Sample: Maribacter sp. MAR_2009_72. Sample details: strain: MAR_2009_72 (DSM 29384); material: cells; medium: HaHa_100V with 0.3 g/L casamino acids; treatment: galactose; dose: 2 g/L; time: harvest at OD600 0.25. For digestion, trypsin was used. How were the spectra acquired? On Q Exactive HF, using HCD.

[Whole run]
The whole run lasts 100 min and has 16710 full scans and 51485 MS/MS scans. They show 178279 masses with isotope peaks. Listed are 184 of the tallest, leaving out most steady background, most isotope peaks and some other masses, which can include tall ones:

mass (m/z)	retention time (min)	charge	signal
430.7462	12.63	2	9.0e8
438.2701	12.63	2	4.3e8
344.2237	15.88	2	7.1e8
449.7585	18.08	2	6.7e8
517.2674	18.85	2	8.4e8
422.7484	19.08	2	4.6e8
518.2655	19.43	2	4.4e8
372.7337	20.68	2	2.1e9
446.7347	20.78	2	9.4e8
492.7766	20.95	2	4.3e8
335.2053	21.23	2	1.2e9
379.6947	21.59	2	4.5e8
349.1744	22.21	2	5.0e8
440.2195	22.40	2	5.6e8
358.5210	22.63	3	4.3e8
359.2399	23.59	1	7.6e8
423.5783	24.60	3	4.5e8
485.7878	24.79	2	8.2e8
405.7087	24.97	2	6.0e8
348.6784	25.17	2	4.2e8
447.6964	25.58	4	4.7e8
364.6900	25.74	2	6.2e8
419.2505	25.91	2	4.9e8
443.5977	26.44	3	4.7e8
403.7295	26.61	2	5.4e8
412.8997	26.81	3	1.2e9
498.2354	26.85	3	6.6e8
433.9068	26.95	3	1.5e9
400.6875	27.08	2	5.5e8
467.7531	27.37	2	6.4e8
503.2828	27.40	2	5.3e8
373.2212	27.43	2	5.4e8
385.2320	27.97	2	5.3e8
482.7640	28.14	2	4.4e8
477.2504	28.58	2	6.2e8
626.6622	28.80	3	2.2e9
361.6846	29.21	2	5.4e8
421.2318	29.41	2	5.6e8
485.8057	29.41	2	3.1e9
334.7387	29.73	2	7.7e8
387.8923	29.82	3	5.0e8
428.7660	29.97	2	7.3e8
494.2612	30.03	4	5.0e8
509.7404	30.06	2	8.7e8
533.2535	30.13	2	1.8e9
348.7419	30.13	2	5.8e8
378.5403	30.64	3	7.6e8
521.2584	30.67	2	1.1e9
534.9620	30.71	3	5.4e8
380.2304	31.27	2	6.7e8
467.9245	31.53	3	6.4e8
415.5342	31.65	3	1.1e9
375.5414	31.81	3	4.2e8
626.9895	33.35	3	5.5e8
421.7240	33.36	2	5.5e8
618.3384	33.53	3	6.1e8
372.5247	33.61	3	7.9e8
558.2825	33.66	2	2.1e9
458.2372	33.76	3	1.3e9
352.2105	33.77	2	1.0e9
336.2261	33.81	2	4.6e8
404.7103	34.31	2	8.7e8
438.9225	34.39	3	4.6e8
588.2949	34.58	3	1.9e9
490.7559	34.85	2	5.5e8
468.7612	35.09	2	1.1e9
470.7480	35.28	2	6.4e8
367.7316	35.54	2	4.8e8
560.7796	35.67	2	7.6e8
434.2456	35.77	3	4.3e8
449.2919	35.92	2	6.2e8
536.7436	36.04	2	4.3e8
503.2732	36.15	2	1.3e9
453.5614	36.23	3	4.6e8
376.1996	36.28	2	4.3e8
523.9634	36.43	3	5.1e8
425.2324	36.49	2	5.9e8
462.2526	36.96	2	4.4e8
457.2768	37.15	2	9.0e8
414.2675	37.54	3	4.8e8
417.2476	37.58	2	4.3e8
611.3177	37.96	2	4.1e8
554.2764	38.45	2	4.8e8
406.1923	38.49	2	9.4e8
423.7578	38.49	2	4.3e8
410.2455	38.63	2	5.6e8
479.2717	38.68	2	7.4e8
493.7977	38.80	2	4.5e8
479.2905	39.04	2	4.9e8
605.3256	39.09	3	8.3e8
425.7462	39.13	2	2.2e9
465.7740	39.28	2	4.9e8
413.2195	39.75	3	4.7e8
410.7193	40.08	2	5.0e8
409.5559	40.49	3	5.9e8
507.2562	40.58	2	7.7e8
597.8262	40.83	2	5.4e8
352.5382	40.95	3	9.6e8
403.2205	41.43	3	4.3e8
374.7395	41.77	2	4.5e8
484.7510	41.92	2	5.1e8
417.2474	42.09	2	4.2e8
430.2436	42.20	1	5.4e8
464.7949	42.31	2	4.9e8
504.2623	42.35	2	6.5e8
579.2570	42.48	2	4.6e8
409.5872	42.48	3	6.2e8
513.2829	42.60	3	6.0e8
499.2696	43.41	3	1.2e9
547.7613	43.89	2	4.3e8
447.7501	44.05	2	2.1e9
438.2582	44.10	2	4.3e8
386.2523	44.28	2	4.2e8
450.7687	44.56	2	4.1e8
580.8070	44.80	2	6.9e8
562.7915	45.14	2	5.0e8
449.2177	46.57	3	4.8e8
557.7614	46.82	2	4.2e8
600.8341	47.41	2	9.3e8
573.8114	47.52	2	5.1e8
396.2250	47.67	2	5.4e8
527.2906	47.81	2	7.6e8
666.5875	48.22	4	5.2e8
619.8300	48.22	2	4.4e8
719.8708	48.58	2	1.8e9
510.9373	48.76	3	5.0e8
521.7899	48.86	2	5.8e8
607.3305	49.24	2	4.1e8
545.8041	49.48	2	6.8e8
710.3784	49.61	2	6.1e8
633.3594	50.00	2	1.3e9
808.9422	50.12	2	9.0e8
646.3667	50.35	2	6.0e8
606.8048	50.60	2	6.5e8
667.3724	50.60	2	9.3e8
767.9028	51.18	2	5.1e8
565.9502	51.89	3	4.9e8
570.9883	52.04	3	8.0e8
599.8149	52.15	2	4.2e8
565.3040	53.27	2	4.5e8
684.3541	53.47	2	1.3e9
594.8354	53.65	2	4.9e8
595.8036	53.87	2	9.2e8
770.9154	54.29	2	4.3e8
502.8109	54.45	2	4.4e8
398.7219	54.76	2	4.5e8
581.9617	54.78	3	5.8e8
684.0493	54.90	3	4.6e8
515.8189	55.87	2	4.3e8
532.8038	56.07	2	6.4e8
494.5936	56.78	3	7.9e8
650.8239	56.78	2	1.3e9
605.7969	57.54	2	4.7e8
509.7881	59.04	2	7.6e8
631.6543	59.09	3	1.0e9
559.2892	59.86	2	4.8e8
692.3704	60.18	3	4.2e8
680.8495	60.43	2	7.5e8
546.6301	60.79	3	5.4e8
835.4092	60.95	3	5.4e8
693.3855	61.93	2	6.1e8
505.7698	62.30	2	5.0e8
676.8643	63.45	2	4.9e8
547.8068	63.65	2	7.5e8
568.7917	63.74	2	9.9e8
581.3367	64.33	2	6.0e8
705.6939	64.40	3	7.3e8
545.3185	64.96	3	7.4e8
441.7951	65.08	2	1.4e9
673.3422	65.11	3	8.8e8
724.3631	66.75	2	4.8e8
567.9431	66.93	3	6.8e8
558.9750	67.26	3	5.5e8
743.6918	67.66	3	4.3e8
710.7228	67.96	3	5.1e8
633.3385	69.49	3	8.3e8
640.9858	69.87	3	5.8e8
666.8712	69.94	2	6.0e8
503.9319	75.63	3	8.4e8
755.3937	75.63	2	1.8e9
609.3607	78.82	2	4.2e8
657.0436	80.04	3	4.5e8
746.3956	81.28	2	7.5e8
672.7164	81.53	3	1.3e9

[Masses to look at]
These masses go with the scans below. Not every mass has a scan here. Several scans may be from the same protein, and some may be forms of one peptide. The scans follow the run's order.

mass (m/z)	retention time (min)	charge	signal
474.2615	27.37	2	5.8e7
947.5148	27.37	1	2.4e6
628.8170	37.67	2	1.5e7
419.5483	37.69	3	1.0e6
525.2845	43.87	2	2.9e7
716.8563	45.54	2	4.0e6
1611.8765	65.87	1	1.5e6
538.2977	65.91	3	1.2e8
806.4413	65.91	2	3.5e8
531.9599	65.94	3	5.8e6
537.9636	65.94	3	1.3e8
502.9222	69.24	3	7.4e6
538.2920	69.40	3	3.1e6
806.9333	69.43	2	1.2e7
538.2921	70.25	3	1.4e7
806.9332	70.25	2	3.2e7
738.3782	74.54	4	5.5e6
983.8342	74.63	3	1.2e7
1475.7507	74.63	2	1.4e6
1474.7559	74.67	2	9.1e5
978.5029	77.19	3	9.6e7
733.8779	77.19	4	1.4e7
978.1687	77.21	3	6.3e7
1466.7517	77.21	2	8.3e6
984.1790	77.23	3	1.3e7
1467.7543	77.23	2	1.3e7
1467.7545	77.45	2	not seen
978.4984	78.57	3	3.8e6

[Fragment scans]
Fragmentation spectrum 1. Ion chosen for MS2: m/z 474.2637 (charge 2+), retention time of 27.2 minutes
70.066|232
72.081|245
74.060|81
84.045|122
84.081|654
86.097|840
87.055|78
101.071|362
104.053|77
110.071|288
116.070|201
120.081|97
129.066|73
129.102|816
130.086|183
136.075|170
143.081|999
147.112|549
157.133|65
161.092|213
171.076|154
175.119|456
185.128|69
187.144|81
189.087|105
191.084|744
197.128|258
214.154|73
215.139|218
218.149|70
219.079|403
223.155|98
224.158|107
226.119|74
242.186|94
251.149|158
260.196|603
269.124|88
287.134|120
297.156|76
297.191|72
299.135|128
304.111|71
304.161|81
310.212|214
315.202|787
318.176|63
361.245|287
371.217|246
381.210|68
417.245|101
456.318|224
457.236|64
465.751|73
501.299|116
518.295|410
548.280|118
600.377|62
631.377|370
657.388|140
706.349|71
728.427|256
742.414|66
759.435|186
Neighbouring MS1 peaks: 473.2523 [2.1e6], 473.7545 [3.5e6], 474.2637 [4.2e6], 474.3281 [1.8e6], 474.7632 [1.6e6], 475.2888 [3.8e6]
Best candidate: STQITLER - very high
Fragment assignments:
m/z 74.060: imm T
m/z 84.045: imm E-H2O
m/z 86.097: imm L/I
m/z 101.071: imm Q
m/z 161.092: a2
m/z 171.076: b2-H2O
m/z 175.119: y1
m/z 189.087: b2
m/z 287.134: y2-NH3
m/z 299.135: b3-H2O
m/z 304.161: y2
m/z 371.217: y6-H2O(2+)
m/z 417.245: y3
m/z 465.751: parent-NH3(2+)
m/z 518.295: y4
m/z 631.377: y5
m/z 742.414: y6-NH3
m/z 759.435: y6
Another precursor seems to contribute: SMAGVSVPAK [z=2] - y1 147.112, y2 218.149, b2 219.079, y3 315.202, y5 501.299, y7 657.388, y8 728.427

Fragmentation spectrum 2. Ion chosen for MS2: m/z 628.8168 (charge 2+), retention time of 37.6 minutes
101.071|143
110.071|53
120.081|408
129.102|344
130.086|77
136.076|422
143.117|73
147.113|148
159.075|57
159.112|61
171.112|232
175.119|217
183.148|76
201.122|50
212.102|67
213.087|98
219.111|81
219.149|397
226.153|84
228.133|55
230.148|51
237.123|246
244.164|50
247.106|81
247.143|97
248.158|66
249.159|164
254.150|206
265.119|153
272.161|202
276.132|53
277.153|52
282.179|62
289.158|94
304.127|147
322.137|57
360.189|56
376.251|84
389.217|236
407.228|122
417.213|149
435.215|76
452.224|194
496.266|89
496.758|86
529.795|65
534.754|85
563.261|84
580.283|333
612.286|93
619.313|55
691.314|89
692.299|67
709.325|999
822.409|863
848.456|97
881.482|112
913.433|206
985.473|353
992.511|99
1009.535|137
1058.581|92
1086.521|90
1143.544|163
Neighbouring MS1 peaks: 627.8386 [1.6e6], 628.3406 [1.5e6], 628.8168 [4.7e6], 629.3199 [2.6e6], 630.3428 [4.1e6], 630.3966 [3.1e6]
Best candidate: LGTYIEQYNR - very high
Fragment assignments:
m/z 101.071: imm Q
m/z 136.076: imm Y
m/z 143.117: a2
m/z 159.075: internal GT
m/z 171.112: b2
m/z 175.119: y1
m/z 237.123: internal TY-CO
m/z 244.164: a3
m/z 247.106: internal TY-H2O
m/z 249.159: internal YI-CO
m/z 254.150: b3-H2O
m/z 265.119: internal TY
m/z 272.161: b3
m/z 277.153: internal YI
m/z 289.158: y2
m/z 304.127: internal GTY-H2O
m/z 322.137: internal GTY
m/z 417.213: b4-H2O
m/z 452.224: y3
m/z 534.754: y8-H2O(2+)
m/z 563.261: y4-NH3
m/z 580.283: y4
m/z 691.314: y5-H2O
m/z 692.299: y5-NH3
m/z 709.325: y5
m/z 822.409: y6
m/z 985.473: y7
m/z 1086.521: y8
m/z 1143.544: y9

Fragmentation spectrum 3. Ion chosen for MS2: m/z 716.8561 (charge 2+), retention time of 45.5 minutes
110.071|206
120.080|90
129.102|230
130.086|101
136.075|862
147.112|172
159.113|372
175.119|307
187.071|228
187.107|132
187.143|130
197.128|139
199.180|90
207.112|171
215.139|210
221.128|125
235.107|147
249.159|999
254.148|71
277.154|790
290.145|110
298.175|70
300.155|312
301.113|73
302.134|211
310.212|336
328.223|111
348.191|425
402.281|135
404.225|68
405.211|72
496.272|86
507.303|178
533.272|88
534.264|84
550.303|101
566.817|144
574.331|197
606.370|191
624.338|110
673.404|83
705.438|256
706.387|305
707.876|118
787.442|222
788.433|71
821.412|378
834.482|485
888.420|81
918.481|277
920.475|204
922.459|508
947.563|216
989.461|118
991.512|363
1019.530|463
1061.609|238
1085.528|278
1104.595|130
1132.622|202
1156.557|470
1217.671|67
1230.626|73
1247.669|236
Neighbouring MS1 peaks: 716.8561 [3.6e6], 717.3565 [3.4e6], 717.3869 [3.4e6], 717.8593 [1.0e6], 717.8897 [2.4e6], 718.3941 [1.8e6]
Best candidate: IYAYTN[Deamidated]GVQQFK - very high
Fragment assignments:
m/z 120.080: imm F
m/z 129.102: y1-H2O
m/z 130.086: y1-NH3
m/z 136.075: imm Y
m/z 147.112: y1
m/z 249.159: a2
m/z 277.154: b2
m/z 348.191: b3
m/z 404.225: y3-H2O
m/z 405.211: y3-NH3
m/z 533.272: y4-NH3
m/z 534.264: y9-H2O(2+)
m/z 550.303: y4
m/z 706.387: y6
m/z 821.412: y7
m/z 922.459: y8
m/z 1085.528: y9
m/z 1156.557: y10

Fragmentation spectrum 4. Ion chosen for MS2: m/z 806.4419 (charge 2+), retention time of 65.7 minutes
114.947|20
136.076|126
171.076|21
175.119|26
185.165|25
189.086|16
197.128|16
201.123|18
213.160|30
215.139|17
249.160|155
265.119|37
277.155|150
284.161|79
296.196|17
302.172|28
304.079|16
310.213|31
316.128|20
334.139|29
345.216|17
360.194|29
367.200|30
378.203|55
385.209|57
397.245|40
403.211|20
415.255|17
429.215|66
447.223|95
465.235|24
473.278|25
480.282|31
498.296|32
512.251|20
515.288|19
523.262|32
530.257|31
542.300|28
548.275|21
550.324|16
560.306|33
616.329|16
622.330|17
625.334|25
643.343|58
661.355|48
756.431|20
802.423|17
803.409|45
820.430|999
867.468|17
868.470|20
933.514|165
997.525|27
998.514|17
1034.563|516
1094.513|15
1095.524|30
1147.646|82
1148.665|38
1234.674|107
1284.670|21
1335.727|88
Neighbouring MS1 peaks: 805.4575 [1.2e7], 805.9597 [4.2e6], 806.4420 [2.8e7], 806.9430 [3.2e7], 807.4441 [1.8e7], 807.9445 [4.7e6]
Best candidate: LYTSITIPTVFNSR - very high
Fragment assignments:
m/z 136.076: imm Y
m/z 171.076: internal TS-H2O
m/z 175.119: y1
m/z 189.086: internal TS
m/z 197.128: internal IT-H2O
m/z 201.123: internal SI
m/z 215.139: internal IT
m/z 249.160: a2
m/z 265.119: internal YT
m/z 277.155: b2
m/z 284.161: internal TSI-H2O
m/z 302.172: internal TSI
m/z 360.194: b3-H2O
m/z 378.203: b3
m/z 415.255: internal SITI
m/z 447.223: b4-H2O
m/z 465.235: b4
m/z 523.262: y4
m/z 560.306: b5-H2O
m/z 622.330: y5
m/z 661.355: b6-H2O
m/z 802.423: y7-H2O
m/z 803.409: y7-NH3
m/z 820.430: y7
m/z 933.514: y8
m/z 1034.563: y9
m/z 1147.646: y10
m/z 1234.674: y11
m/z 1335.727: y12

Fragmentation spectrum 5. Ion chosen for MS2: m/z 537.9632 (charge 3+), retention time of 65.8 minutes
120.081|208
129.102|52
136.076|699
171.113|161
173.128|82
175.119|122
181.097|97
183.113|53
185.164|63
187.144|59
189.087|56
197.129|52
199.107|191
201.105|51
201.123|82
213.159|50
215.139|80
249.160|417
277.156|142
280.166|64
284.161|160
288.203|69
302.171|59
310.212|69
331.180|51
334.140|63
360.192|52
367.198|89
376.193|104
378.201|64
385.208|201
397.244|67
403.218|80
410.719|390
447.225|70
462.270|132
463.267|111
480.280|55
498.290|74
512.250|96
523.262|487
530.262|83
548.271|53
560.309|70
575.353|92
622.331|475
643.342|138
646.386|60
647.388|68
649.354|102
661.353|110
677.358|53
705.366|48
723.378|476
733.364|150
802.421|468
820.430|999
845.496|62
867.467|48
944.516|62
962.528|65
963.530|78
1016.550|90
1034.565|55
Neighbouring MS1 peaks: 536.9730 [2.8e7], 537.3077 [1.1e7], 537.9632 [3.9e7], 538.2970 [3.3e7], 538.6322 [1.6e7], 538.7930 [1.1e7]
Same neutral mass as scan 4, in a different charge state and at about the same time. Shared peaks include that scan's b2, b3, y1, y4, y5, y7 and y9.
Best candidate: LYTSITIPTVFNSR - very high
Fragment assignments:
m/z 120.081: imm F
m/z 136.076: imm Y
m/z 171.113: internal PT-CO
m/z 173.128: internal SI-CO
m/z 175.119: y1
m/z 181.097: internal PT-H2O
m/z 183.113: internal SI-H2O
m/z 187.144: internal IT-CO
m/z 189.087: internal TS
m/z 197.129: internal IT-H2O
m/z 199.107: internal PT
m/z 201.123: internal SI
m/z 215.139: internal IT
m/z 249.160: a2
m/z 277.156: b2
m/z 284.161: internal TSI-H2O
m/z 302.171: internal TSI
m/z 360.192: b3-H2O
m/z 376.193: y3
m/z 378.201: b3
m/z 403.218: internal TSIT
m/z 410.719: y7(2+)
m/z 447.225: b4-H2O
m/z 523.262: y4
m/z 560.309: b5-H2O
m/z 622.331: y5
m/z 661.353: b6-H2O
m/z 705.366: y6-H2O
m/z 723.378: y6
m/z 802.421: y7-H2O
m/z 820.430: y7
m/z 1016.550: y9-H2O
m/z 1034.565: y9

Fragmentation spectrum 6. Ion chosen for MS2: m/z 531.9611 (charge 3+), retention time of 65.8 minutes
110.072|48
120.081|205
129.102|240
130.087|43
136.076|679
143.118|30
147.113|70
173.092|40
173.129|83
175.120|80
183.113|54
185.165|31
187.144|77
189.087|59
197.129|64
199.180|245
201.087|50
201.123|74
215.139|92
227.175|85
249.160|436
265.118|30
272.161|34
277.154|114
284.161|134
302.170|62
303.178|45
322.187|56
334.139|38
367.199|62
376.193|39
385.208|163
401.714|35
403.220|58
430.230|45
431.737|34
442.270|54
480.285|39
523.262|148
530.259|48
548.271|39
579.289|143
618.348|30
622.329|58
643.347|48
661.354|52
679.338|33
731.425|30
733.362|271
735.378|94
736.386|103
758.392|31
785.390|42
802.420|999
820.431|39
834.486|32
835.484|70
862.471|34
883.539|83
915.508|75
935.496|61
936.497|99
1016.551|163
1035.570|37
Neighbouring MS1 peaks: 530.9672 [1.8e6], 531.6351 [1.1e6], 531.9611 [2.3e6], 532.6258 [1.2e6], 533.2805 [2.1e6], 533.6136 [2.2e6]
Compared with scan 5, this peptide measures about 18.01 Da lighter. The peaks in common include scan 5's b2, y1, y3, y4 and y5. Shifted by that mass, divided by the ion's charge: that scan's y7 to 802.420, y7(2+) to 401.714, y9 to 1016.551.
Best candidate: LYTSITIPT[Dehydrated]VFNSR - high
Fragment assignments:
m/z 120.081: imm F
m/z 136.076: imm Y
m/z 173.129: internal SI-CO
m/z 175.120: y1
m/z 183.113: internal T[Dehydrated]V
m/z 187.144: internal IT-CO
m/z 189.087: internal TS
m/z 197.129: internal IT-H2O
m/z 201.123: internal SI
m/z 215.139: internal IT
m/z 249.160: a2
m/z 265.118: internal YT
m/z 277.154: b2
m/z 284.161: internal TSI-H2O
m/z 302.170: internal TSI
m/z 376.193: y3
m/z 401.714: y7(2+)
m/z 403.220: internal TSIT
m/z 523.262: y4
m/z 622.329: y5
m/z 661.354: b6-H2O
m/z 785.390: y7-NH3
m/z 802.420: y7
m/z 915.508: y8
m/z 1016.551: y9

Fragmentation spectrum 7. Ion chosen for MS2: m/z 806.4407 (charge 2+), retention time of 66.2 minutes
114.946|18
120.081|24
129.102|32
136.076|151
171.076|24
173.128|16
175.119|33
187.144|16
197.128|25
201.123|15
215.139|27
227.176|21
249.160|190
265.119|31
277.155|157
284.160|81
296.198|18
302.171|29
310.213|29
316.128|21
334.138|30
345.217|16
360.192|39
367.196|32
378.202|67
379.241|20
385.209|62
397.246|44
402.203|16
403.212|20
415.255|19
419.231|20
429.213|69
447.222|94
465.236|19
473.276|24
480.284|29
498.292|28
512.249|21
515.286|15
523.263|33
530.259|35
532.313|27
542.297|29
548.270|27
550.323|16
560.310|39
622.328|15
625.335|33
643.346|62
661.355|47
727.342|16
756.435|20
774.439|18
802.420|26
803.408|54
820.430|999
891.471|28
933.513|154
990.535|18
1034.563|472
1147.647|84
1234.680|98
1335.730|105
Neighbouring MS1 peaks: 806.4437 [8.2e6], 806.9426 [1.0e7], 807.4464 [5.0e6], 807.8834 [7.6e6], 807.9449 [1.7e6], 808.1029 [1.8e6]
Same neutral mass as scan 5, at another charge and at about the same time. Recurring here: that scan's b2, b3, y1, y4, y5, y7 and y9.
Best candidate: LYTSITIPTVFNSR - very high
Fragment assignments:
m/z 120.081: imm F
m/z 136.076: imm Y
m/z 173.128: internal SI-CO
m/z 175.119: y1
m/z 187.144: internal IT-CO
m/z 197.128: internal IT-H2O
m/z 201.123: internal SI
m/z 215.139: internal IT
m/z 249.160: a2
m/z 265.119: internal YT
m/z 277.155: b2
m/z 284.160: internal TSI-H2O
m/z 302.171: internal TSI
m/z 360.192: b3-H2O
m/z 378.202: b3
m/z 402.203: y7-NH3(2+)
m/z 415.255: internal SITI
m/z 447.222: b4-H2O
m/z 465.236: b4
m/z 523.263: y4
m/z 560.310: b5-H2O
m/z 622.328: y5
m/z 661.355: b6-H2O
m/z 774.439: b7-H2O
m/z 802.420: y7-H2O
m/z 803.408: y7-NH3
m/z 820.430: y7
m/z 933.513: y8
m/z 1034.563: y9
m/z 1147.647: y10
m/z 1234.680: y11
m/z 1335.730: y12

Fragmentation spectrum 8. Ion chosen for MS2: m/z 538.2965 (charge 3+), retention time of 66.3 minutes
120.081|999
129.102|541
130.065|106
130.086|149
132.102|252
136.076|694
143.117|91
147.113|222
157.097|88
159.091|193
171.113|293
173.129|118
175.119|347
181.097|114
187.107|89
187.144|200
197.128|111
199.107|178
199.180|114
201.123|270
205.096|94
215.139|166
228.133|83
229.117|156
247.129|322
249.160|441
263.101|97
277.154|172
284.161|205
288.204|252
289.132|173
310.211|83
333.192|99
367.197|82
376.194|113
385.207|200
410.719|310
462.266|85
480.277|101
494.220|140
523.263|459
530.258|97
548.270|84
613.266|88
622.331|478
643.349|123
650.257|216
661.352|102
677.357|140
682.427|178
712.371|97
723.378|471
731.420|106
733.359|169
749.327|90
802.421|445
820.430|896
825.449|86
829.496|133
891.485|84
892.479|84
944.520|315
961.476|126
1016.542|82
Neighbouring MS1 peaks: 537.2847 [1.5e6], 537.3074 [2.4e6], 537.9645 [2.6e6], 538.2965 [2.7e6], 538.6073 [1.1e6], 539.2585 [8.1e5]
Best candidate: LYTSITIPTVFNSR at M+1 - very high
Fragment assignments:
m/z 120.081: imm F
m/z 136.076: imm Y
m/z 171.113: internal PT-CO
m/z 173.129: internal SI-CO
m/z 175.119: y1
m/z 181.097: internal PT-H2O
m/z 187.144: internal IT-CO
m/z 197.128: internal IT-H2O
m/z 199.107: internal PT
m/z 201.123: internal SI
m/z 215.139: internal IT
m/z 249.160: a2
m/z 277.154: b2
m/z 376.194: y3
m/z 410.719: y7(2+)
m/z 523.263: y4
m/z 622.331: y5
m/z 661.352: b6-H2O
m/z 723.378: y6
m/z 802.421: y7-H2O
m/z 820.430: y7

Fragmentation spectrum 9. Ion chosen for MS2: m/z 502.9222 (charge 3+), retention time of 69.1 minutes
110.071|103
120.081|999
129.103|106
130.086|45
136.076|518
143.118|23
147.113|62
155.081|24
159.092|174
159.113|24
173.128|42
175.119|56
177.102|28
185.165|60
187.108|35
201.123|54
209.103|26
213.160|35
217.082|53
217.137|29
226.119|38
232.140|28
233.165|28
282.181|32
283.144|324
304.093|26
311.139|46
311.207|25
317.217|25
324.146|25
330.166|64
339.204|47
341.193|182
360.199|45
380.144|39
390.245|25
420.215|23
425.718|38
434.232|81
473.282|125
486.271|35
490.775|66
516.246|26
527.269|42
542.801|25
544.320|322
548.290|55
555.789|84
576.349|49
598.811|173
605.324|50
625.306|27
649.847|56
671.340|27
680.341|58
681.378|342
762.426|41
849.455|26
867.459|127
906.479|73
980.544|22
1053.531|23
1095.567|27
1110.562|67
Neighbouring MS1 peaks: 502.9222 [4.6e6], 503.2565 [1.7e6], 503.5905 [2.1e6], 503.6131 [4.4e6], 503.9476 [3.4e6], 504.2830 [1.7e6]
Best candidate: FYTDLWHALQGR - very high
Source protein: Alpha-1,2-mannosidase, putative (SAMN05192545_2389, A0ABY0UN88, Maribacter dokdonensis)
Fragment assignments:
m/z 110.071: imm H
m/z 120.081: imm F
m/z 136.076: imm Y
m/z 159.092: imm W
m/z 175.119: y1
m/z 209.103: internal HA
m/z 217.082: internal TD
m/z 232.140: y2
m/z 283.144: a2
m/z 311.139: b2
m/z 324.146: internal WH
m/z 330.166: internal TDL
m/z 341.193: y6(2+)
m/z 360.199: y3
m/z 380.144: internal YTD
m/z 425.718: y7-NH3(2+)
m/z 434.232: y7(2+)
m/z 473.282: y4
m/z 490.775: y8(2+)
m/z 516.246: internal TDLW
m/z 544.320: y5
m/z 548.290: y9(2+)
m/z 598.811: y10(2+)
m/z 671.340: y11-H2O(2+)
m/z 680.341: y11(2+)
m/z 681.378: y6
m/z 867.459: y7
m/z 980.544: y8
m/z 1095.567: y9
Another precursor seems to contribute: VSLVGFGSWSVSKR [z=3] - b2 187.108, y3 390.245, y5 576.349, y6 762.426, y7 849.455, y8 906.479, y10 1110.562

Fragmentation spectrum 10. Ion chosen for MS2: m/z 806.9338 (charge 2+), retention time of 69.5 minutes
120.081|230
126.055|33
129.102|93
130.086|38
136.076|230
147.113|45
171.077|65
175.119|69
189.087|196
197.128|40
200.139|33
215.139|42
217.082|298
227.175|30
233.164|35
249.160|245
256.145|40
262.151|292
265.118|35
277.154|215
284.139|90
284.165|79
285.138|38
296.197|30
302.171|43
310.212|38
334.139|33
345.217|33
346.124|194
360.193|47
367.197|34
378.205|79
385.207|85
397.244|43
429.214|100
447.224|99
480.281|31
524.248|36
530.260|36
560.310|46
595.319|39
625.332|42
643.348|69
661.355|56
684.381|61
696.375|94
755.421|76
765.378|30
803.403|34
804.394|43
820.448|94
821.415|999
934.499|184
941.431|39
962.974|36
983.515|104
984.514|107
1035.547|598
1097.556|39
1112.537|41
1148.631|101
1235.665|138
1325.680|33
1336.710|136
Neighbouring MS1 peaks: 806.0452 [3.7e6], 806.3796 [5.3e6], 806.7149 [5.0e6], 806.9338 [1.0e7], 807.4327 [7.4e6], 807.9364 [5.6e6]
Relative to scan 4, this peptide measures about 0.98 Da heavier. The peaks in common include scan 4's b2, b3 and y1. Moved by the same mass: scan 4's y4 to 524.248, y7 to 821.415, y8 to 934.499, y9 to 1035.547, y10 to 1148.631.
Best candidate: LYTSITIPTVFN[Deamidated]SR - very high
Fragment assignments:
m/z 120.081: imm F
m/z 136.076: imm Y
m/z 171.077: internal TS-H2O
m/z 175.119: y1
m/z 189.087: internal TS
m/z 197.128: internal IT-H2O
m/z 215.139: internal IT
m/z 249.160: a2
m/z 262.151: y2
m/z 265.118: internal YT
m/z 277.154: b2
m/z 302.171: internal TSI
m/z 360.193: b3-H2O
m/z 378.205: b3
m/z 447.224: b4-H2O
m/z 524.248: y4
m/z 560.310: b5-H2O
m/z 661.355: b6-H2O
m/z 803.403: y7-H2O
m/z 804.394: y7-NH3
m/z 821.415: y7
m/z 934.499: y8
m/z 1035.547: y9
m/z 1148.631: y10
m/z 1235.665: y11
m/z 1336.710: y12

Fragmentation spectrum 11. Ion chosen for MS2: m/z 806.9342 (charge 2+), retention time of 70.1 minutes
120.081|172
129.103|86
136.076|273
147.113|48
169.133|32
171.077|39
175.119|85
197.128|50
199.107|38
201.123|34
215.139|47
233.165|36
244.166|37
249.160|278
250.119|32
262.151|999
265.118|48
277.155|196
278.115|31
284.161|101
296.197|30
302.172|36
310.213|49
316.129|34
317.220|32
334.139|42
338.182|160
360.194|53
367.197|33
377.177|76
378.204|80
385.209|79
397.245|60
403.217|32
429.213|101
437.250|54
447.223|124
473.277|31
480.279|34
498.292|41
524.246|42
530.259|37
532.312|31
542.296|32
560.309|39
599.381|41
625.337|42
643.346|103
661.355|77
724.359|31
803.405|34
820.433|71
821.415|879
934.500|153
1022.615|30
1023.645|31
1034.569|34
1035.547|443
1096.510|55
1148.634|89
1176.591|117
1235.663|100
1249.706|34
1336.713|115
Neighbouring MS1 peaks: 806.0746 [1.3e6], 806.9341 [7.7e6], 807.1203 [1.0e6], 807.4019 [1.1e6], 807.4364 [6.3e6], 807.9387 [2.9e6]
The same precursor as scan 10. The peaks in common include that scan's y2, y4, y7, y8, y9, y10, y11 and y12.
Best candidate: LYTSITIPTVFN[Deamidated]SR - very high
Fragment assignments:
m/z 120.081: imm F
m/z 136.076: imm Y
m/z 175.119: y1
m/z 197.128: internal IT-H2O
m/z 199.107: internal PT
m/z 201.123: internal SI
m/z 215.139: internal IT
m/z 249.160: a2
m/z 262.151: y2
m/z 265.118: internal YT
m/z 277.155: b2
m/z 284.161: internal TSI-H2O
m/z 302.172: internal TSI
m/z 360.194: b3-H2O
m/z 377.177: y3
m/z 378.204: b3
m/z 403.217: internal TSIT
m/z 447.223: b4-H2O
m/z 524.246: y4
m/z 560.309: b5-H2O
m/z 661.355: b6-H2O
m/z 724.359: y6
m/z 803.405: y7-H2O
m/z 821.415: y7
m/z 934.500: y8
m/z 1035.547: y9
m/z 1148.634: y10
m/z 1235.663: y11
m/z 1336.713: y12

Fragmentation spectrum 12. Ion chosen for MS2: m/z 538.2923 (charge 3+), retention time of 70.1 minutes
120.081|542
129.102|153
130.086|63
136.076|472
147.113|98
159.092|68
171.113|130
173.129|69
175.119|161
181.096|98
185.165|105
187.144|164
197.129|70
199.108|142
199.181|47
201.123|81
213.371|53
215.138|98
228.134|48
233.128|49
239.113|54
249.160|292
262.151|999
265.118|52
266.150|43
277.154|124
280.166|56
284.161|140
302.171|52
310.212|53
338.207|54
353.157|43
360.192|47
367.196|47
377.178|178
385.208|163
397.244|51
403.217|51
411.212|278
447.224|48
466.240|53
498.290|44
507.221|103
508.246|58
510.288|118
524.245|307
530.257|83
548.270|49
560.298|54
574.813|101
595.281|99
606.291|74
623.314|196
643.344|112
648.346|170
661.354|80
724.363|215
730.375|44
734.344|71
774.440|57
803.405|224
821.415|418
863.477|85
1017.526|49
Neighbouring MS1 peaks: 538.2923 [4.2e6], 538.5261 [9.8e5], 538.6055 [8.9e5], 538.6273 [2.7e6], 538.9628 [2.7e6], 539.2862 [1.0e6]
The same neutral mass as scan 11, in a different charge state and at about the same time. Recurring here: scan 11's b2, y1, y2, y3, y4, y6 and y7.
Best candidate: LYTSITIPTVFN[Deamidated]SR - very high
Fragment assignments:
m/z 120.081: imm F
m/z 136.076: imm Y
m/z 171.113: internal PT-CO
m/z 173.129: internal SI-CO
m/z 175.119: y1
m/z 181.096: internal PT-H2O
m/z 187.144: internal IT-CO
m/z 197.129: internal IT-H2O
m/z 199.108: internal PT
m/z 201.123: internal SI
m/z 215.138: internal IT
m/z 249.160: a2
m/z 262.151: y2
m/z 265.118: internal YT
m/z 277.154: b2
m/z 284.161: internal TSI-H2O
m/z 302.171: internal TSI
m/z 360.192: b3-H2O
m/z 377.178: y3
m/z 403.217: internal TSIT
m/z 411.212: y7(2+)
m/z 447.224: b4-H2O
m/z 507.221: y4-NH3
m/z 524.245: y4
m/z 574.813: y10(2+)
m/z 606.291: y5-NH3
m/z 623.314: y5
m/z 661.354: b6-H2O
m/z 724.363: y6
m/z 774.440: b7-H2O
m/z 803.405: y7-H2O
m/z 821.415: y7

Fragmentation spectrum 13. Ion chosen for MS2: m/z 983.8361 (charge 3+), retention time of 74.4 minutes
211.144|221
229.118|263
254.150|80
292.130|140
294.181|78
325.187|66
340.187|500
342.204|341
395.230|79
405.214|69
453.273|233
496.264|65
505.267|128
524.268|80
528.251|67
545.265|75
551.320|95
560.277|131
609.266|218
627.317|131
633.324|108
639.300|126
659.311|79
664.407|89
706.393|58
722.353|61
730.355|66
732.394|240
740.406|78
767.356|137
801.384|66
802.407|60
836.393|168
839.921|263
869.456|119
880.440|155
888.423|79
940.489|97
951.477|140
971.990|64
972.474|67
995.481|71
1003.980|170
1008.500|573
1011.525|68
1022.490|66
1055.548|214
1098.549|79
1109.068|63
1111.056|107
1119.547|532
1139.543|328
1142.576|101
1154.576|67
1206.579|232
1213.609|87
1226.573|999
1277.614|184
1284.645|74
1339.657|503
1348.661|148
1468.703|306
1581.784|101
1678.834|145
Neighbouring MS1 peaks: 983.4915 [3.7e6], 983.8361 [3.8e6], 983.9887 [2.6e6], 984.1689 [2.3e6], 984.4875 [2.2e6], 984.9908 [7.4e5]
Best candidate: DLLYQVPLPGVAGNYAASPSVNIGGM[Oxidation]SNK at M+1 - very high
Fragment assignments:
m/z 229.118: b2
m/z 254.150: internal PGV
m/z 325.187: internal QVP
m/z 342.204: b3
m/z 405.214: internal LYQ
m/z 505.267: b4
m/z 545.265: y6-CH4SO
m/z 560.277: y11(2+)
m/z 609.266: y6
m/z 633.324: b5
m/z 722.353: y7
m/z 732.394: b6
m/z 836.393: y8
m/z 971.990: y21-CH4SO(2+)
m/z 1003.980: y21(2+)
m/z 1022.490: y10
m/z 1055.548: y11-CH4SO
m/z 1119.547: y11
m/z 1142.576: y12-CH4SO
m/z 1206.579: y12
m/z 1213.609: y25-H2O(2+)
m/z 1277.614: y13
m/z 1348.661: y14

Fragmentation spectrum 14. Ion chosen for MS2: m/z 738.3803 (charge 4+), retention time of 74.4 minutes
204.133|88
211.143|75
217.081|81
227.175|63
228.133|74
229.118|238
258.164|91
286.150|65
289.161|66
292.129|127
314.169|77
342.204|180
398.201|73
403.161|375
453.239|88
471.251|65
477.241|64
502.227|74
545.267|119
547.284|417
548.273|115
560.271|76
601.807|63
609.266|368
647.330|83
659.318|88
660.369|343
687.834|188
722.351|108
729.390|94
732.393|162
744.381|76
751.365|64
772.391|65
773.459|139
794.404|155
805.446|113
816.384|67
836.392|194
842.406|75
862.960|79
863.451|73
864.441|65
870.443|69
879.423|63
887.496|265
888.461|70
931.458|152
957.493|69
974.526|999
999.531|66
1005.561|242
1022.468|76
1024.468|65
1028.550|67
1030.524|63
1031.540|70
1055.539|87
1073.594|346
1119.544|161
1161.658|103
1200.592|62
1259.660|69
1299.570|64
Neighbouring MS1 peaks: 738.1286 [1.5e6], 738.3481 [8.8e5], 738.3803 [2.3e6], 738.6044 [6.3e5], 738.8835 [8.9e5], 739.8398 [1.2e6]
Best candidate: DLLYQVPLPGVAGNYAASPSVNIGGM[Oxidation]SNK at M+2 - high
Fragment assignments:
m/z 229.118: b2
m/z 342.204: b3
m/z 545.267: y6-CH4SO
m/z 560.271: y11(2+)
m/z 609.266: y6
m/z 722.351: y7
m/z 732.393: b6
m/z 772.391: y8-CH4SO
m/z 836.392: y8
m/z 1119.544: y11

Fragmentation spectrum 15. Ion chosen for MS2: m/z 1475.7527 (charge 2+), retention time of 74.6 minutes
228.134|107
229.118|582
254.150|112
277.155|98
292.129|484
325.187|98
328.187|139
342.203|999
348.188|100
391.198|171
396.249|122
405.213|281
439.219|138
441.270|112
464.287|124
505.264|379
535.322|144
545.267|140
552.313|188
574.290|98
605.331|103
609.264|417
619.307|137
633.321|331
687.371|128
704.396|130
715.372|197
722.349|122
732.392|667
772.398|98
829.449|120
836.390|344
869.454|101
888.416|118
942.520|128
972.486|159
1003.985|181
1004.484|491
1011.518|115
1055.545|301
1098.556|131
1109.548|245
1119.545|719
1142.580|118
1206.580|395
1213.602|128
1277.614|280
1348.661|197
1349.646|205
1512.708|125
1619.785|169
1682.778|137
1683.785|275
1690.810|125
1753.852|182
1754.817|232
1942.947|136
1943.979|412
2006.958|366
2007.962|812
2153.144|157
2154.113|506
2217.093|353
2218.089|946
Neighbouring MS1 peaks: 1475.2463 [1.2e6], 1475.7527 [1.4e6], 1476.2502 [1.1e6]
Best candidate: DLLYQVPLPGVAGNYAASPSVNIGGM[Oxidation]SNK at M+2 - high
Fragment assignments:
m/z 228.134: internal QV
m/z 229.118: b2
m/z 254.150: internal PGV
m/z 277.155: internal LY
m/z 292.129: internal YQ
m/z 325.187: internal QVP
m/z 342.203: b3
m/z 348.188: y3
m/z 391.198: internal YQV
m/z 405.213: internal LYQ
m/z 464.287: internal PLPGV
m/z 505.264: b4
m/z 535.322: internal PLPGVA
m/z 545.267: y6-CH4SO
m/z 605.331: a5
m/z 609.264: y6
m/z 633.321: b5
m/z 704.396: a6
m/z 715.372: b6-NH3
m/z 722.349: y7
m/z 732.392: b6
m/z 772.398: y8-CH4SO
m/z 829.449: b7
m/z 836.390: y8
m/z 942.520: b8
m/z 1003.985: y21(2+)
m/z 1004.484: y10-H2O
m/z 1055.545: y11-CH4SO
m/z 1119.545: y11
m/z 1142.580: y12-CH4SO
m/z 1206.580: y12
m/z 1213.602: y25-H2O(2+)
m/z 1277.614: y13
m/z 1348.661: y14
m/z 1682.778: y17
m/z 1683.785: y17+i
m/z 2006.958: y21
m/z 2007.962: y21+i
m/z 2217.093: y23
m/z 2218.089: y23+i

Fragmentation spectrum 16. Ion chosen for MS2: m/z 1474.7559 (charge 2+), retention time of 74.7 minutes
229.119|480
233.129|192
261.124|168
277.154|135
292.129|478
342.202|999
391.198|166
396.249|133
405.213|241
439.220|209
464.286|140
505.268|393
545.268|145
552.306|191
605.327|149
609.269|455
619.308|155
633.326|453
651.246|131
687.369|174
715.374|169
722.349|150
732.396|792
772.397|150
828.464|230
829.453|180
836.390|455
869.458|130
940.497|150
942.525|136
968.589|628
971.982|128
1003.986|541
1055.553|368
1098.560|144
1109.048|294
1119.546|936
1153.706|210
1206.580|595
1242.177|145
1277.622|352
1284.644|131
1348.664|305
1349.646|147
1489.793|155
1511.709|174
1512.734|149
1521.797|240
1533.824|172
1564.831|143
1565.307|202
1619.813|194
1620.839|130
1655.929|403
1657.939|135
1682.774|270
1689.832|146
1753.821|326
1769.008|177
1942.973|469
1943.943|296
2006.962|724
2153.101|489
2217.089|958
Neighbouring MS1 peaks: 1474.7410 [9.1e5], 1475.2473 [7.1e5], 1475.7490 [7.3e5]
Best candidate: DLLYQVPLPGVAGNYAASPSVNIGGM[Oxidation]SNK - high
Fragment assignments:
m/z 229.119: b2
m/z 277.154: internal LY
m/z 292.129: internal YQ
m/z 342.202: b3
m/z 391.198: internal YQV
m/z 405.213: internal LYQ
m/z 464.286: internal PLPGV
m/z 505.268: b4
m/z 545.268: y6-CH4SO
m/z 605.327: a5
m/z 609.269: y6
m/z 633.326: b5
m/z 715.374: b6-NH3
m/z 722.349: y7
m/z 732.396: b6
m/z 772.397: y8-CH4SO
m/z 829.453: b7
m/z 836.390: y8
m/z 942.525: b8
m/z 971.982: y21-CH4SO(2+)
m/z 1003.986: y21(2+)
m/z 1055.553: y11-CH4SO
m/z 1109.048: y23(2+)
m/z 1119.546: y11
m/z 1206.580: y12
m/z 1277.622: y13
m/z 1348.664: y14
m/z 1511.709: y15
m/z 1682.774: y17
m/z 1689.832: y18-CH4SO
m/z 1753.821: y18
m/z 1942.973: y21-CH4SO
m/z 2006.962: y21
m/z 2153.101: y23-CH4SO
m/z 2217.089: y23

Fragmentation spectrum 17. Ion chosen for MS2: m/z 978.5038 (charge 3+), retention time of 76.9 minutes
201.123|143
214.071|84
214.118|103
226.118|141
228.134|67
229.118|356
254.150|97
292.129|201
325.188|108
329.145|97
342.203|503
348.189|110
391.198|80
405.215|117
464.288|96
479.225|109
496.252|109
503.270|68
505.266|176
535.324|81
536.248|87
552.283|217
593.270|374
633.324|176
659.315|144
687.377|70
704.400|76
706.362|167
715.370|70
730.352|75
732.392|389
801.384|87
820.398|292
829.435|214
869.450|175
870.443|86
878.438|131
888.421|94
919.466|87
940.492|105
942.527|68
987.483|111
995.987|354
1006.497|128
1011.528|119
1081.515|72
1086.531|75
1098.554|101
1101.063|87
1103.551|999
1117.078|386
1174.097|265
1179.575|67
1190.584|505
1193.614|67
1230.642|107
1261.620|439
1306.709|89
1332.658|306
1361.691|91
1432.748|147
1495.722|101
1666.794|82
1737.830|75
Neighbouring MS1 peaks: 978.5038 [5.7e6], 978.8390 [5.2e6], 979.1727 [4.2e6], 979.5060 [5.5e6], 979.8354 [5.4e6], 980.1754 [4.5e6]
Best candidate: DLLYQVPLPGVAGNYAASPSVNIGGMSNK at M+1 - very high
Fragment assignments:
m/z 201.123: a2
m/z 214.118: internal VN
m/z 228.134: internal QV
m/z 229.118: b2
m/z 254.150: internal PGV
m/z 292.129: internal YQ
m/z 325.188: internal QVP
m/z 342.203: b3
m/z 348.189: y3
m/z 391.198: internal YQV
m/z 405.215: internal LYQ
m/z 464.288: internal PLPGV
m/z 479.225: y4
m/z 496.252: internal PGVAGN
m/z 505.266: b4
m/z 535.324: internal PLPGVA
m/z 536.248: y5
m/z 552.283: y11(2+)
m/z 593.270: y6
m/z 633.324: b5
m/z 704.400: a6
m/z 706.362: y7
m/z 715.370: b6-NH3
m/z 732.392: b6
m/z 820.398: y8
m/z 919.466: y9
m/z 942.527: b8
m/z 987.483: y21-NH3(2+)
m/z 995.987: y21(2+)
m/z 1006.497: y10
m/z 1086.531: y11-NH3
m/z 1101.063: y23(2+)
m/z 1103.551: y11
m/z 1190.584: y12
m/z 1261.620: y13
m/z 1306.709: b13-NH3
m/z 1332.658: y14
m/z 1495.722: y15
m/z 1666.794: y17
m/z 1737.830: y18

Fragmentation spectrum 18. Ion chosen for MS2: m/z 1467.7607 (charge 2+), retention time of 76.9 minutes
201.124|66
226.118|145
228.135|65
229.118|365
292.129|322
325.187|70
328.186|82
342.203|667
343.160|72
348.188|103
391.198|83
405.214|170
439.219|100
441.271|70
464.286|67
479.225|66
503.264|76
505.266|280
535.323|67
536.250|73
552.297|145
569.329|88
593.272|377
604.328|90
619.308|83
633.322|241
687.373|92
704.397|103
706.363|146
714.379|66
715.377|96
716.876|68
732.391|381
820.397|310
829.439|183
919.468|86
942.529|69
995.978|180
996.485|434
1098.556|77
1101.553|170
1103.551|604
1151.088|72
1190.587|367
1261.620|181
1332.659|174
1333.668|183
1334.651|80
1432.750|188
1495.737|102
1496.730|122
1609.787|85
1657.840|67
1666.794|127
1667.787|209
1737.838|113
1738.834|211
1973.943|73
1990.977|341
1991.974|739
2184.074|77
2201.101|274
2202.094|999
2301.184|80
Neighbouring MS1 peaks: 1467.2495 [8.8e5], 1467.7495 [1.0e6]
Best candidate: DLLYQVPLPGVAGN[Deamidated]YAASPSVNIGGMSNK at M+1 - high
Fragment assignments:
m/z 201.124: a2
m/z 228.135: internal QV
m/z 229.118: b2
m/z 292.129: internal YQ
m/z 325.187: internal QVP
m/z 342.203: b3
m/z 343.160: internal VAGN[Deamidated]
m/z 348.188: y3
m/z 391.198: internal YQV
m/z 405.214: internal LYQ
m/z 464.286: internal PLPGV
m/z 479.225: y4
m/z 505.266: b4
m/z 535.323: internal PLPGVA
m/z 536.250: y5
m/z 593.272: y6
m/z 633.322: b5
m/z 704.397: a6
m/z 706.363: y7
m/z 714.379: b6-H2O
m/z 715.377: b6-NH3
m/z 732.391: b6
m/z 820.397: y8
m/z 829.439: b7
m/z 919.468: y9
m/z 942.529: b8
m/z 996.485: y21(2+)
m/z 1101.553: y23(2+)
m/z 1103.551: y11
m/z 1151.088: y24(2+)
m/z 1190.587: y12
m/z 1261.620: y13
m/z 1332.659: y14
m/z 1333.668: y14+i
m/z 1495.737: y15
m/z 1496.730: y15+i
m/z 1667.787: y17
m/z 1738.834: y18
m/z 1973.943: y21-H2O
m/z 1991.974: y21
m/z 2184.074: y23-H2O
m/z 2202.094: y23
m/z 2301.184: y24

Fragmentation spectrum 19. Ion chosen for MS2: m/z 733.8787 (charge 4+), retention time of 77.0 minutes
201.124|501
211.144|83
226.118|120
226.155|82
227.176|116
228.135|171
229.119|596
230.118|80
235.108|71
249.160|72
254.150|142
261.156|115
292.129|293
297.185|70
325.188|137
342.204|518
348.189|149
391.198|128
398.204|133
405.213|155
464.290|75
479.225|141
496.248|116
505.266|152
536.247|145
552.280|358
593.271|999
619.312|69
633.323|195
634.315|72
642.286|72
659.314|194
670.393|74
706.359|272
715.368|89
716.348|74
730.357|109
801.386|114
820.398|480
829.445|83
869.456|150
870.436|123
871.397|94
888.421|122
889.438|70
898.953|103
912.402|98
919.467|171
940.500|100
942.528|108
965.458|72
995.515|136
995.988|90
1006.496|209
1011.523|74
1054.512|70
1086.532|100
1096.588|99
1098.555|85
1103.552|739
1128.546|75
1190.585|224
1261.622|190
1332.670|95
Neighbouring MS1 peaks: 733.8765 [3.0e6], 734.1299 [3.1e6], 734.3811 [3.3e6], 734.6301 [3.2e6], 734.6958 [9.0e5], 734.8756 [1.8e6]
Relative to scan 16, this peptide measures about 16.01 Da lighter. Recurring here: scan 16's b2, b3, b4, b5, b7 and b8. Moved by the same mass: scan 16's y6 to 593.271, y8 to 820.398, y11 to 1103.552, y12 to 1190.585, y13 to 1261.622.
Best candidate: DLLYQVPLPGVAGNYAASPSVNIGGMSNK - very high
Fragment assignments:
m/z 201.124: a2
m/z 211.144: internal PL
m/z 227.176: internal LL
m/z 228.135: internal QV
m/z 229.119: b2
m/z 235.108: internal YA
m/z 254.150: internal PGV
m/z 261.156: y2
m/z 292.129: internal YQ
m/z 325.188: internal QVP
m/z 342.204: b3
m/z 348.189: y3
m/z 391.198: internal YQV
m/z 398.204: internal PSVN
m/z 405.213: internal LYQ
m/z 464.290: internal PLPGV
m/z 479.225: y4
m/z 496.248: internal PGVAGN
m/z 505.266: b4
m/z 536.247: y5
m/z 552.280: y11(2+)
m/z 593.271: y6
m/z 633.323: b5
m/z 706.359: y7
m/z 715.368: b6-NH3
m/z 820.398: y8
m/z 829.445: b7
m/z 919.467: y9
m/z 942.528: b8
m/z 995.988: y21(2+)
m/z 1006.496: y10
m/z 1086.532: y11-NH3
m/z 1103.552: y11
m/z 1190.585: y12
m/z 1261.622: y13
m/z 1332.670: y14

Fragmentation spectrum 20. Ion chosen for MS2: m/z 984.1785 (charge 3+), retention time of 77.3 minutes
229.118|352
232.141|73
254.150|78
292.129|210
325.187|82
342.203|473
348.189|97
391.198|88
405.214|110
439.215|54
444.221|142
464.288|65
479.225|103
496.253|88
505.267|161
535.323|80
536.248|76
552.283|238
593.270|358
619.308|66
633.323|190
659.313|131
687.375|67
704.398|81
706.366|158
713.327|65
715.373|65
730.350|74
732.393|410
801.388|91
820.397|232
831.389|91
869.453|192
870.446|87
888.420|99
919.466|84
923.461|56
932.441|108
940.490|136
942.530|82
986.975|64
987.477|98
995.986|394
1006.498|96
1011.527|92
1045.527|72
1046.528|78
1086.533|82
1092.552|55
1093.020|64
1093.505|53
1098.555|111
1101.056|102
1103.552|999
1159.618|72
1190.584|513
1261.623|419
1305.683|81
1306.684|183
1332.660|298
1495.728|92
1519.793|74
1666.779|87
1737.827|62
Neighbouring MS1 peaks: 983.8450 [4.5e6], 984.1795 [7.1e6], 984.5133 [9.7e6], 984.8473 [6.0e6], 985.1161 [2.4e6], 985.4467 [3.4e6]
Best candidate: DLLYQVPLP[Oxidation]GVAGNYAASPSVNIGGMSNK at M+2 - low; else DLLYQVP[Oxidation]LPGVAGNYAASPSVNIGGMSNK at M+2 - very low
Fragment assignments, taking the likeliest candidate:
m/z 229.118: b2
m/z 292.129: internal YQ
m/z 325.187: internal QVP
m/z 342.203: b3
m/z 348.189: y3
m/z 391.198: internal YQV
m/z 405.214: internal LYQ
m/z 479.225: y4
m/z 505.267: b4
m/z 536.248: y5
m/z 552.283: y11(2+)
m/z 593.270: y6
m/z 633.323: b5
m/z 704.398: a6
m/z 715.373: b6-NH3
m/z 732.393: b6
m/z 820.397: y8
m/z 919.466: y9
m/z 942.530: b8
m/z 1006.498: y10
m/z 1086.533: y11-NH3
m/z 1103.552: y11
m/z 1190.584: y12
m/z 1261.623: y13
m/z 1332.660: y14
m/z 1495.728: y15
m/z 1666.779: y17
m/z 1737.827: y18

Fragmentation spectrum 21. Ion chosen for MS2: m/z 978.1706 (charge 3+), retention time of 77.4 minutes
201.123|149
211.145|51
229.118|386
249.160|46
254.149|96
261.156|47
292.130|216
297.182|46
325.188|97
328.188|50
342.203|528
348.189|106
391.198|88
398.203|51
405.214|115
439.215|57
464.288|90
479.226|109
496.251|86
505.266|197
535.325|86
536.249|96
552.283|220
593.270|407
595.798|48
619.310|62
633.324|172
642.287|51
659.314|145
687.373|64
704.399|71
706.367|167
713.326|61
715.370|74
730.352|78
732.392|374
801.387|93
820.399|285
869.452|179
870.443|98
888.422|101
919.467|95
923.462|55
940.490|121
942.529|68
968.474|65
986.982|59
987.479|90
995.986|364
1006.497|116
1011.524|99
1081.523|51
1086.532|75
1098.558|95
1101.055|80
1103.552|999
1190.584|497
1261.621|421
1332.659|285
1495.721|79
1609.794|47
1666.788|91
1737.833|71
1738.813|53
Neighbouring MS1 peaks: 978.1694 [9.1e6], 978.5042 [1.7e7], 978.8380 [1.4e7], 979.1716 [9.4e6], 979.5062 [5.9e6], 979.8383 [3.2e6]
Same neutral mass as scan 19, at another charge and at about the same time. Recurring here: scan 19's y9, y10, y11, y11(2+), y12, y13, y14 and y21(2+).
Best candidate: DLLYQVPLPGVAGNYAASPSVNIGGMSNK - very high
Fragment assignments:
m/z 201.123: a2
m/z 211.145: internal PL
m/z 229.118: b2
m/z 254.149: internal PGV
m/z 261.156: y2
m/z 292.130: internal YQ
m/z 325.188: internal QVP
m/z 342.203: b3
m/z 348.189: y3
m/z 391.198: internal YQV
m/z 398.203: internal PSVN
m/z 405.214: internal LYQ
m/z 464.288: internal PLPGV
m/z 479.226: y4
m/z 496.251: internal PGVAGN
m/z 505.266: b4
m/z 535.325: internal PLPGVA
m/z 536.249: y5
m/z 552.283: y11(2+)
m/z 593.270: y6
m/z 595.798: y12(2+)
m/z 633.324: b5
m/z 704.399: a6
m/z 715.370: b6-NH3
m/z 732.392: b6
m/z 820.399: y8
m/z 919.467: y9
m/z 942.529: b8
m/z 986.982: y21-H2O(2+)
m/z 987.479: y21-NH3(2+)
m/z 995.986: y21(2+)
m/z 1006.497: y10
m/z 1086.532: y11-NH3
m/z 1101.055: y23(2+)
m/z 1103.552: y11
m/z 1190.584: y12
m/z 1261.621: y13
m/z 1332.659: y14
m/z 1495.721: y15
m/z 1666.788: y17
m/z 1737.833: y18

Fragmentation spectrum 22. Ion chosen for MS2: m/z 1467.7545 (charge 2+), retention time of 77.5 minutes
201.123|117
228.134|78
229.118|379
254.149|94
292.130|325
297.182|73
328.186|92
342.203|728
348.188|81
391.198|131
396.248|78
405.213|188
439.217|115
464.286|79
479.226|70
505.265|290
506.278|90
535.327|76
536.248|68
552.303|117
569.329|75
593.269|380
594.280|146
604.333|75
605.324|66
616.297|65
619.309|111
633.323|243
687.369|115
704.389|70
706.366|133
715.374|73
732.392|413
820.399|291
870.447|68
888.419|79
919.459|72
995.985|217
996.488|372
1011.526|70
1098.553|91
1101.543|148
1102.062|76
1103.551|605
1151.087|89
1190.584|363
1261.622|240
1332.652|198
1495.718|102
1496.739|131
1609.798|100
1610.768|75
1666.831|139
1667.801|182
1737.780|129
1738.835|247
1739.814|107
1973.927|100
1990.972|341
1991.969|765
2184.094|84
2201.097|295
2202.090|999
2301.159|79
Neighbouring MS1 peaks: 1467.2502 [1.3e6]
Best candidate: DLLYQVPLPGVAGN[Deamidated]YAASPSVNIGGMSNK at M+1 - high
Fragment assignments:
m/z 201.123: a2
m/z 228.134: internal QV
m/z 229.118: b2
m/z 254.149: internal PGV
m/z 292.130: internal YQ
m/z 342.203: b3
m/z 348.188: y3
m/z 391.198: internal YQV
m/z 405.213: internal LYQ
m/z 464.286: internal PLPGV
m/z 479.226: y4
m/z 505.265: b4
m/z 535.327: internal PLPGVA
m/z 536.248: y5
m/z 593.269: y6
m/z 616.297: b5-NH3
m/z 633.323: b5
m/z 706.366: y7
m/z 715.374: b6-NH3
m/z 732.392: b6
m/z 820.399: y8
m/z 919.459: y9
m/z 996.488: y21(2+)
m/z 1101.543: y23(2+)
m/z 1103.551: y11
m/z 1151.087: y24(2+)
m/z 1190.584: y12
m/z 1261.622: y13
m/z 1332.652: y14
m/z 1495.718: y15
m/z 1610.768: y16
m/z 1667.801: y17
m/z 1738.835: y18
m/z 1973.927: y21-H2O
m/z 1991.969: y21
m/z 2184.094: y23-H2O
m/z 2202.090: y23
m/z 2301.159: y24

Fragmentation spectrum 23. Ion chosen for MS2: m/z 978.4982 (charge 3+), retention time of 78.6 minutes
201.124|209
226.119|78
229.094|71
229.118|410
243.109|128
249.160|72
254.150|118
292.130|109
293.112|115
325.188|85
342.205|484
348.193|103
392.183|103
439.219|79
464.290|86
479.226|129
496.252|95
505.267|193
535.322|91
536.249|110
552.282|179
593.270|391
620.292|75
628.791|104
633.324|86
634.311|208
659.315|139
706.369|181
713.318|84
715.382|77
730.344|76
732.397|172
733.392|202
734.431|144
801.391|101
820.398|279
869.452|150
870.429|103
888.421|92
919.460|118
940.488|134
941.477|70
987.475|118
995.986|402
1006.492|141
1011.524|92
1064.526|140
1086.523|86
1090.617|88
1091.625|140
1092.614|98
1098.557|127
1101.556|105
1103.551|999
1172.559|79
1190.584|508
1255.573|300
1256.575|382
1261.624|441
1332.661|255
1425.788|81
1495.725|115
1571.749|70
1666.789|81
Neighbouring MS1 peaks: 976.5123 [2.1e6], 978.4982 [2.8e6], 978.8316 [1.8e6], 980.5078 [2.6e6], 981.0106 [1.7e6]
Best candidate: DLLYQVPLPGVAGNYAASPSVNIGGMSNK at M+1 - high
Fragment assignments:
m/z 201.124: a2
m/z 229.118: b2
m/z 243.109: internal AGN
m/z 254.150: internal PGV
m/z 292.130: internal YQ
m/z 325.188: internal QVP
m/z 342.205: b3
m/z 348.193: y3
m/z 464.290: internal PLPGV
m/z 479.226: y4
m/z 496.252: internal PGVAGN
m/z 505.267: b4
m/z 535.322: internal PLPGVA
m/z 536.249: y5
m/z 552.282: y11(2+)
m/z 593.270: y6
m/z 633.324: b5
m/z 732.397: b6
m/z 820.398: y8
m/z 919.460: y9
m/z 987.475: y21-NH3(2+)
m/z 995.986: y21(2+)
m/z 1006.492: y10
m/z 1086.523: y11-NH3
m/z 1103.551: y11
m/z 1172.559: y12-H2O
m/z 1190.584: y12
m/z 1261.624: y13
m/z 1332.661: y14
m/z 1495.725: y15
m/z 1666.789: y17

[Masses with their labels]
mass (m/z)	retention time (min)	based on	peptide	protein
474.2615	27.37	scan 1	STQITLER	-
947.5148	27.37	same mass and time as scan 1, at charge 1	STQITLER	-
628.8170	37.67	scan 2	LGTYIEQYNR	-
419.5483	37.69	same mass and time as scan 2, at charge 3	LGTYIEQYNR	-
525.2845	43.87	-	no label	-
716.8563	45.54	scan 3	IYAYTN[Deamidated]GVQQFK	-
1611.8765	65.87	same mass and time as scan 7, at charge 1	LYTSITIPTVFNSR	-
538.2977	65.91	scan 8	LYTSITIPTVFNSR at M+1	-
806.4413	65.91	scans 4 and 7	LYTSITIPTVFNSR	-
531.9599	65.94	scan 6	LYTSITIPT[Dehydrated]VFNSR	-
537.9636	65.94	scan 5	LYTSITIPTVFNSR	-
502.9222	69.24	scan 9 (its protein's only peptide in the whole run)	FYTDLWHALQGR	Alpha-1,2-mannosidase, putative (A0ABY0UN88) (rests on one peptide)
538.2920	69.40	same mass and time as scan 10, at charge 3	LYTSITIPTVFN[Deamidated]SR	-
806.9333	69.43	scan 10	LYTSITIPTVFN[Deamidated]SR	-
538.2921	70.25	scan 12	LYTSITIPTVFN[Deamidated]SR	-
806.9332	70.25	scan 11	LYTSITIPTVFN[Deamidated]SR	-
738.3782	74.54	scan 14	DLLYQVPLPGVAGNYAASPSVNIGGM[Oxidation]SNK at M+2	-
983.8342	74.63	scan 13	DLLYQVPLPGVAGNYAASPSVNIGGM[Oxidation]SNK at M+1	-
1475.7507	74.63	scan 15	DLLYQVPLPGVAGNYAASPSVNIGGM[Oxidation]SNK at M+2	-
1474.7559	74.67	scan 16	DLLYQVPLPGVAGNYAASPSVNIGGM[Oxidation]SNK	-
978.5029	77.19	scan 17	DLLYQVPLPGVAGNYAASPSVNIGGMSNK at M+1	-
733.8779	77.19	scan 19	DLLYQVPLPGVAGNYAASPSVNIGGMSNK	-
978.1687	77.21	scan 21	DLLYQVPLPGVAGNYAASPSVNIGGMSNK	-
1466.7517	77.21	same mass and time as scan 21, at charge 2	DLLYQVPLPGVAGNYAASPSVNIGGMSNK	-
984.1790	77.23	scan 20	DLLYQVPLP[Oxidation]GVAGNYAASPSVNIGGMSNK at M+2 (uncertain)	-
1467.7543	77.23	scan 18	DLLYQVPLPGVAGN[Deamidated]YAASPSVNIGGMSNK at M+1	-
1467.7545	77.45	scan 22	DLLYQVPLPGVAGN[Deamidated]YAASPSVNIGGMSNK at M+1	-
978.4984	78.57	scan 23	DLLYQVPLPGVAGNYAASPSVNIGGMSNK at M+1	-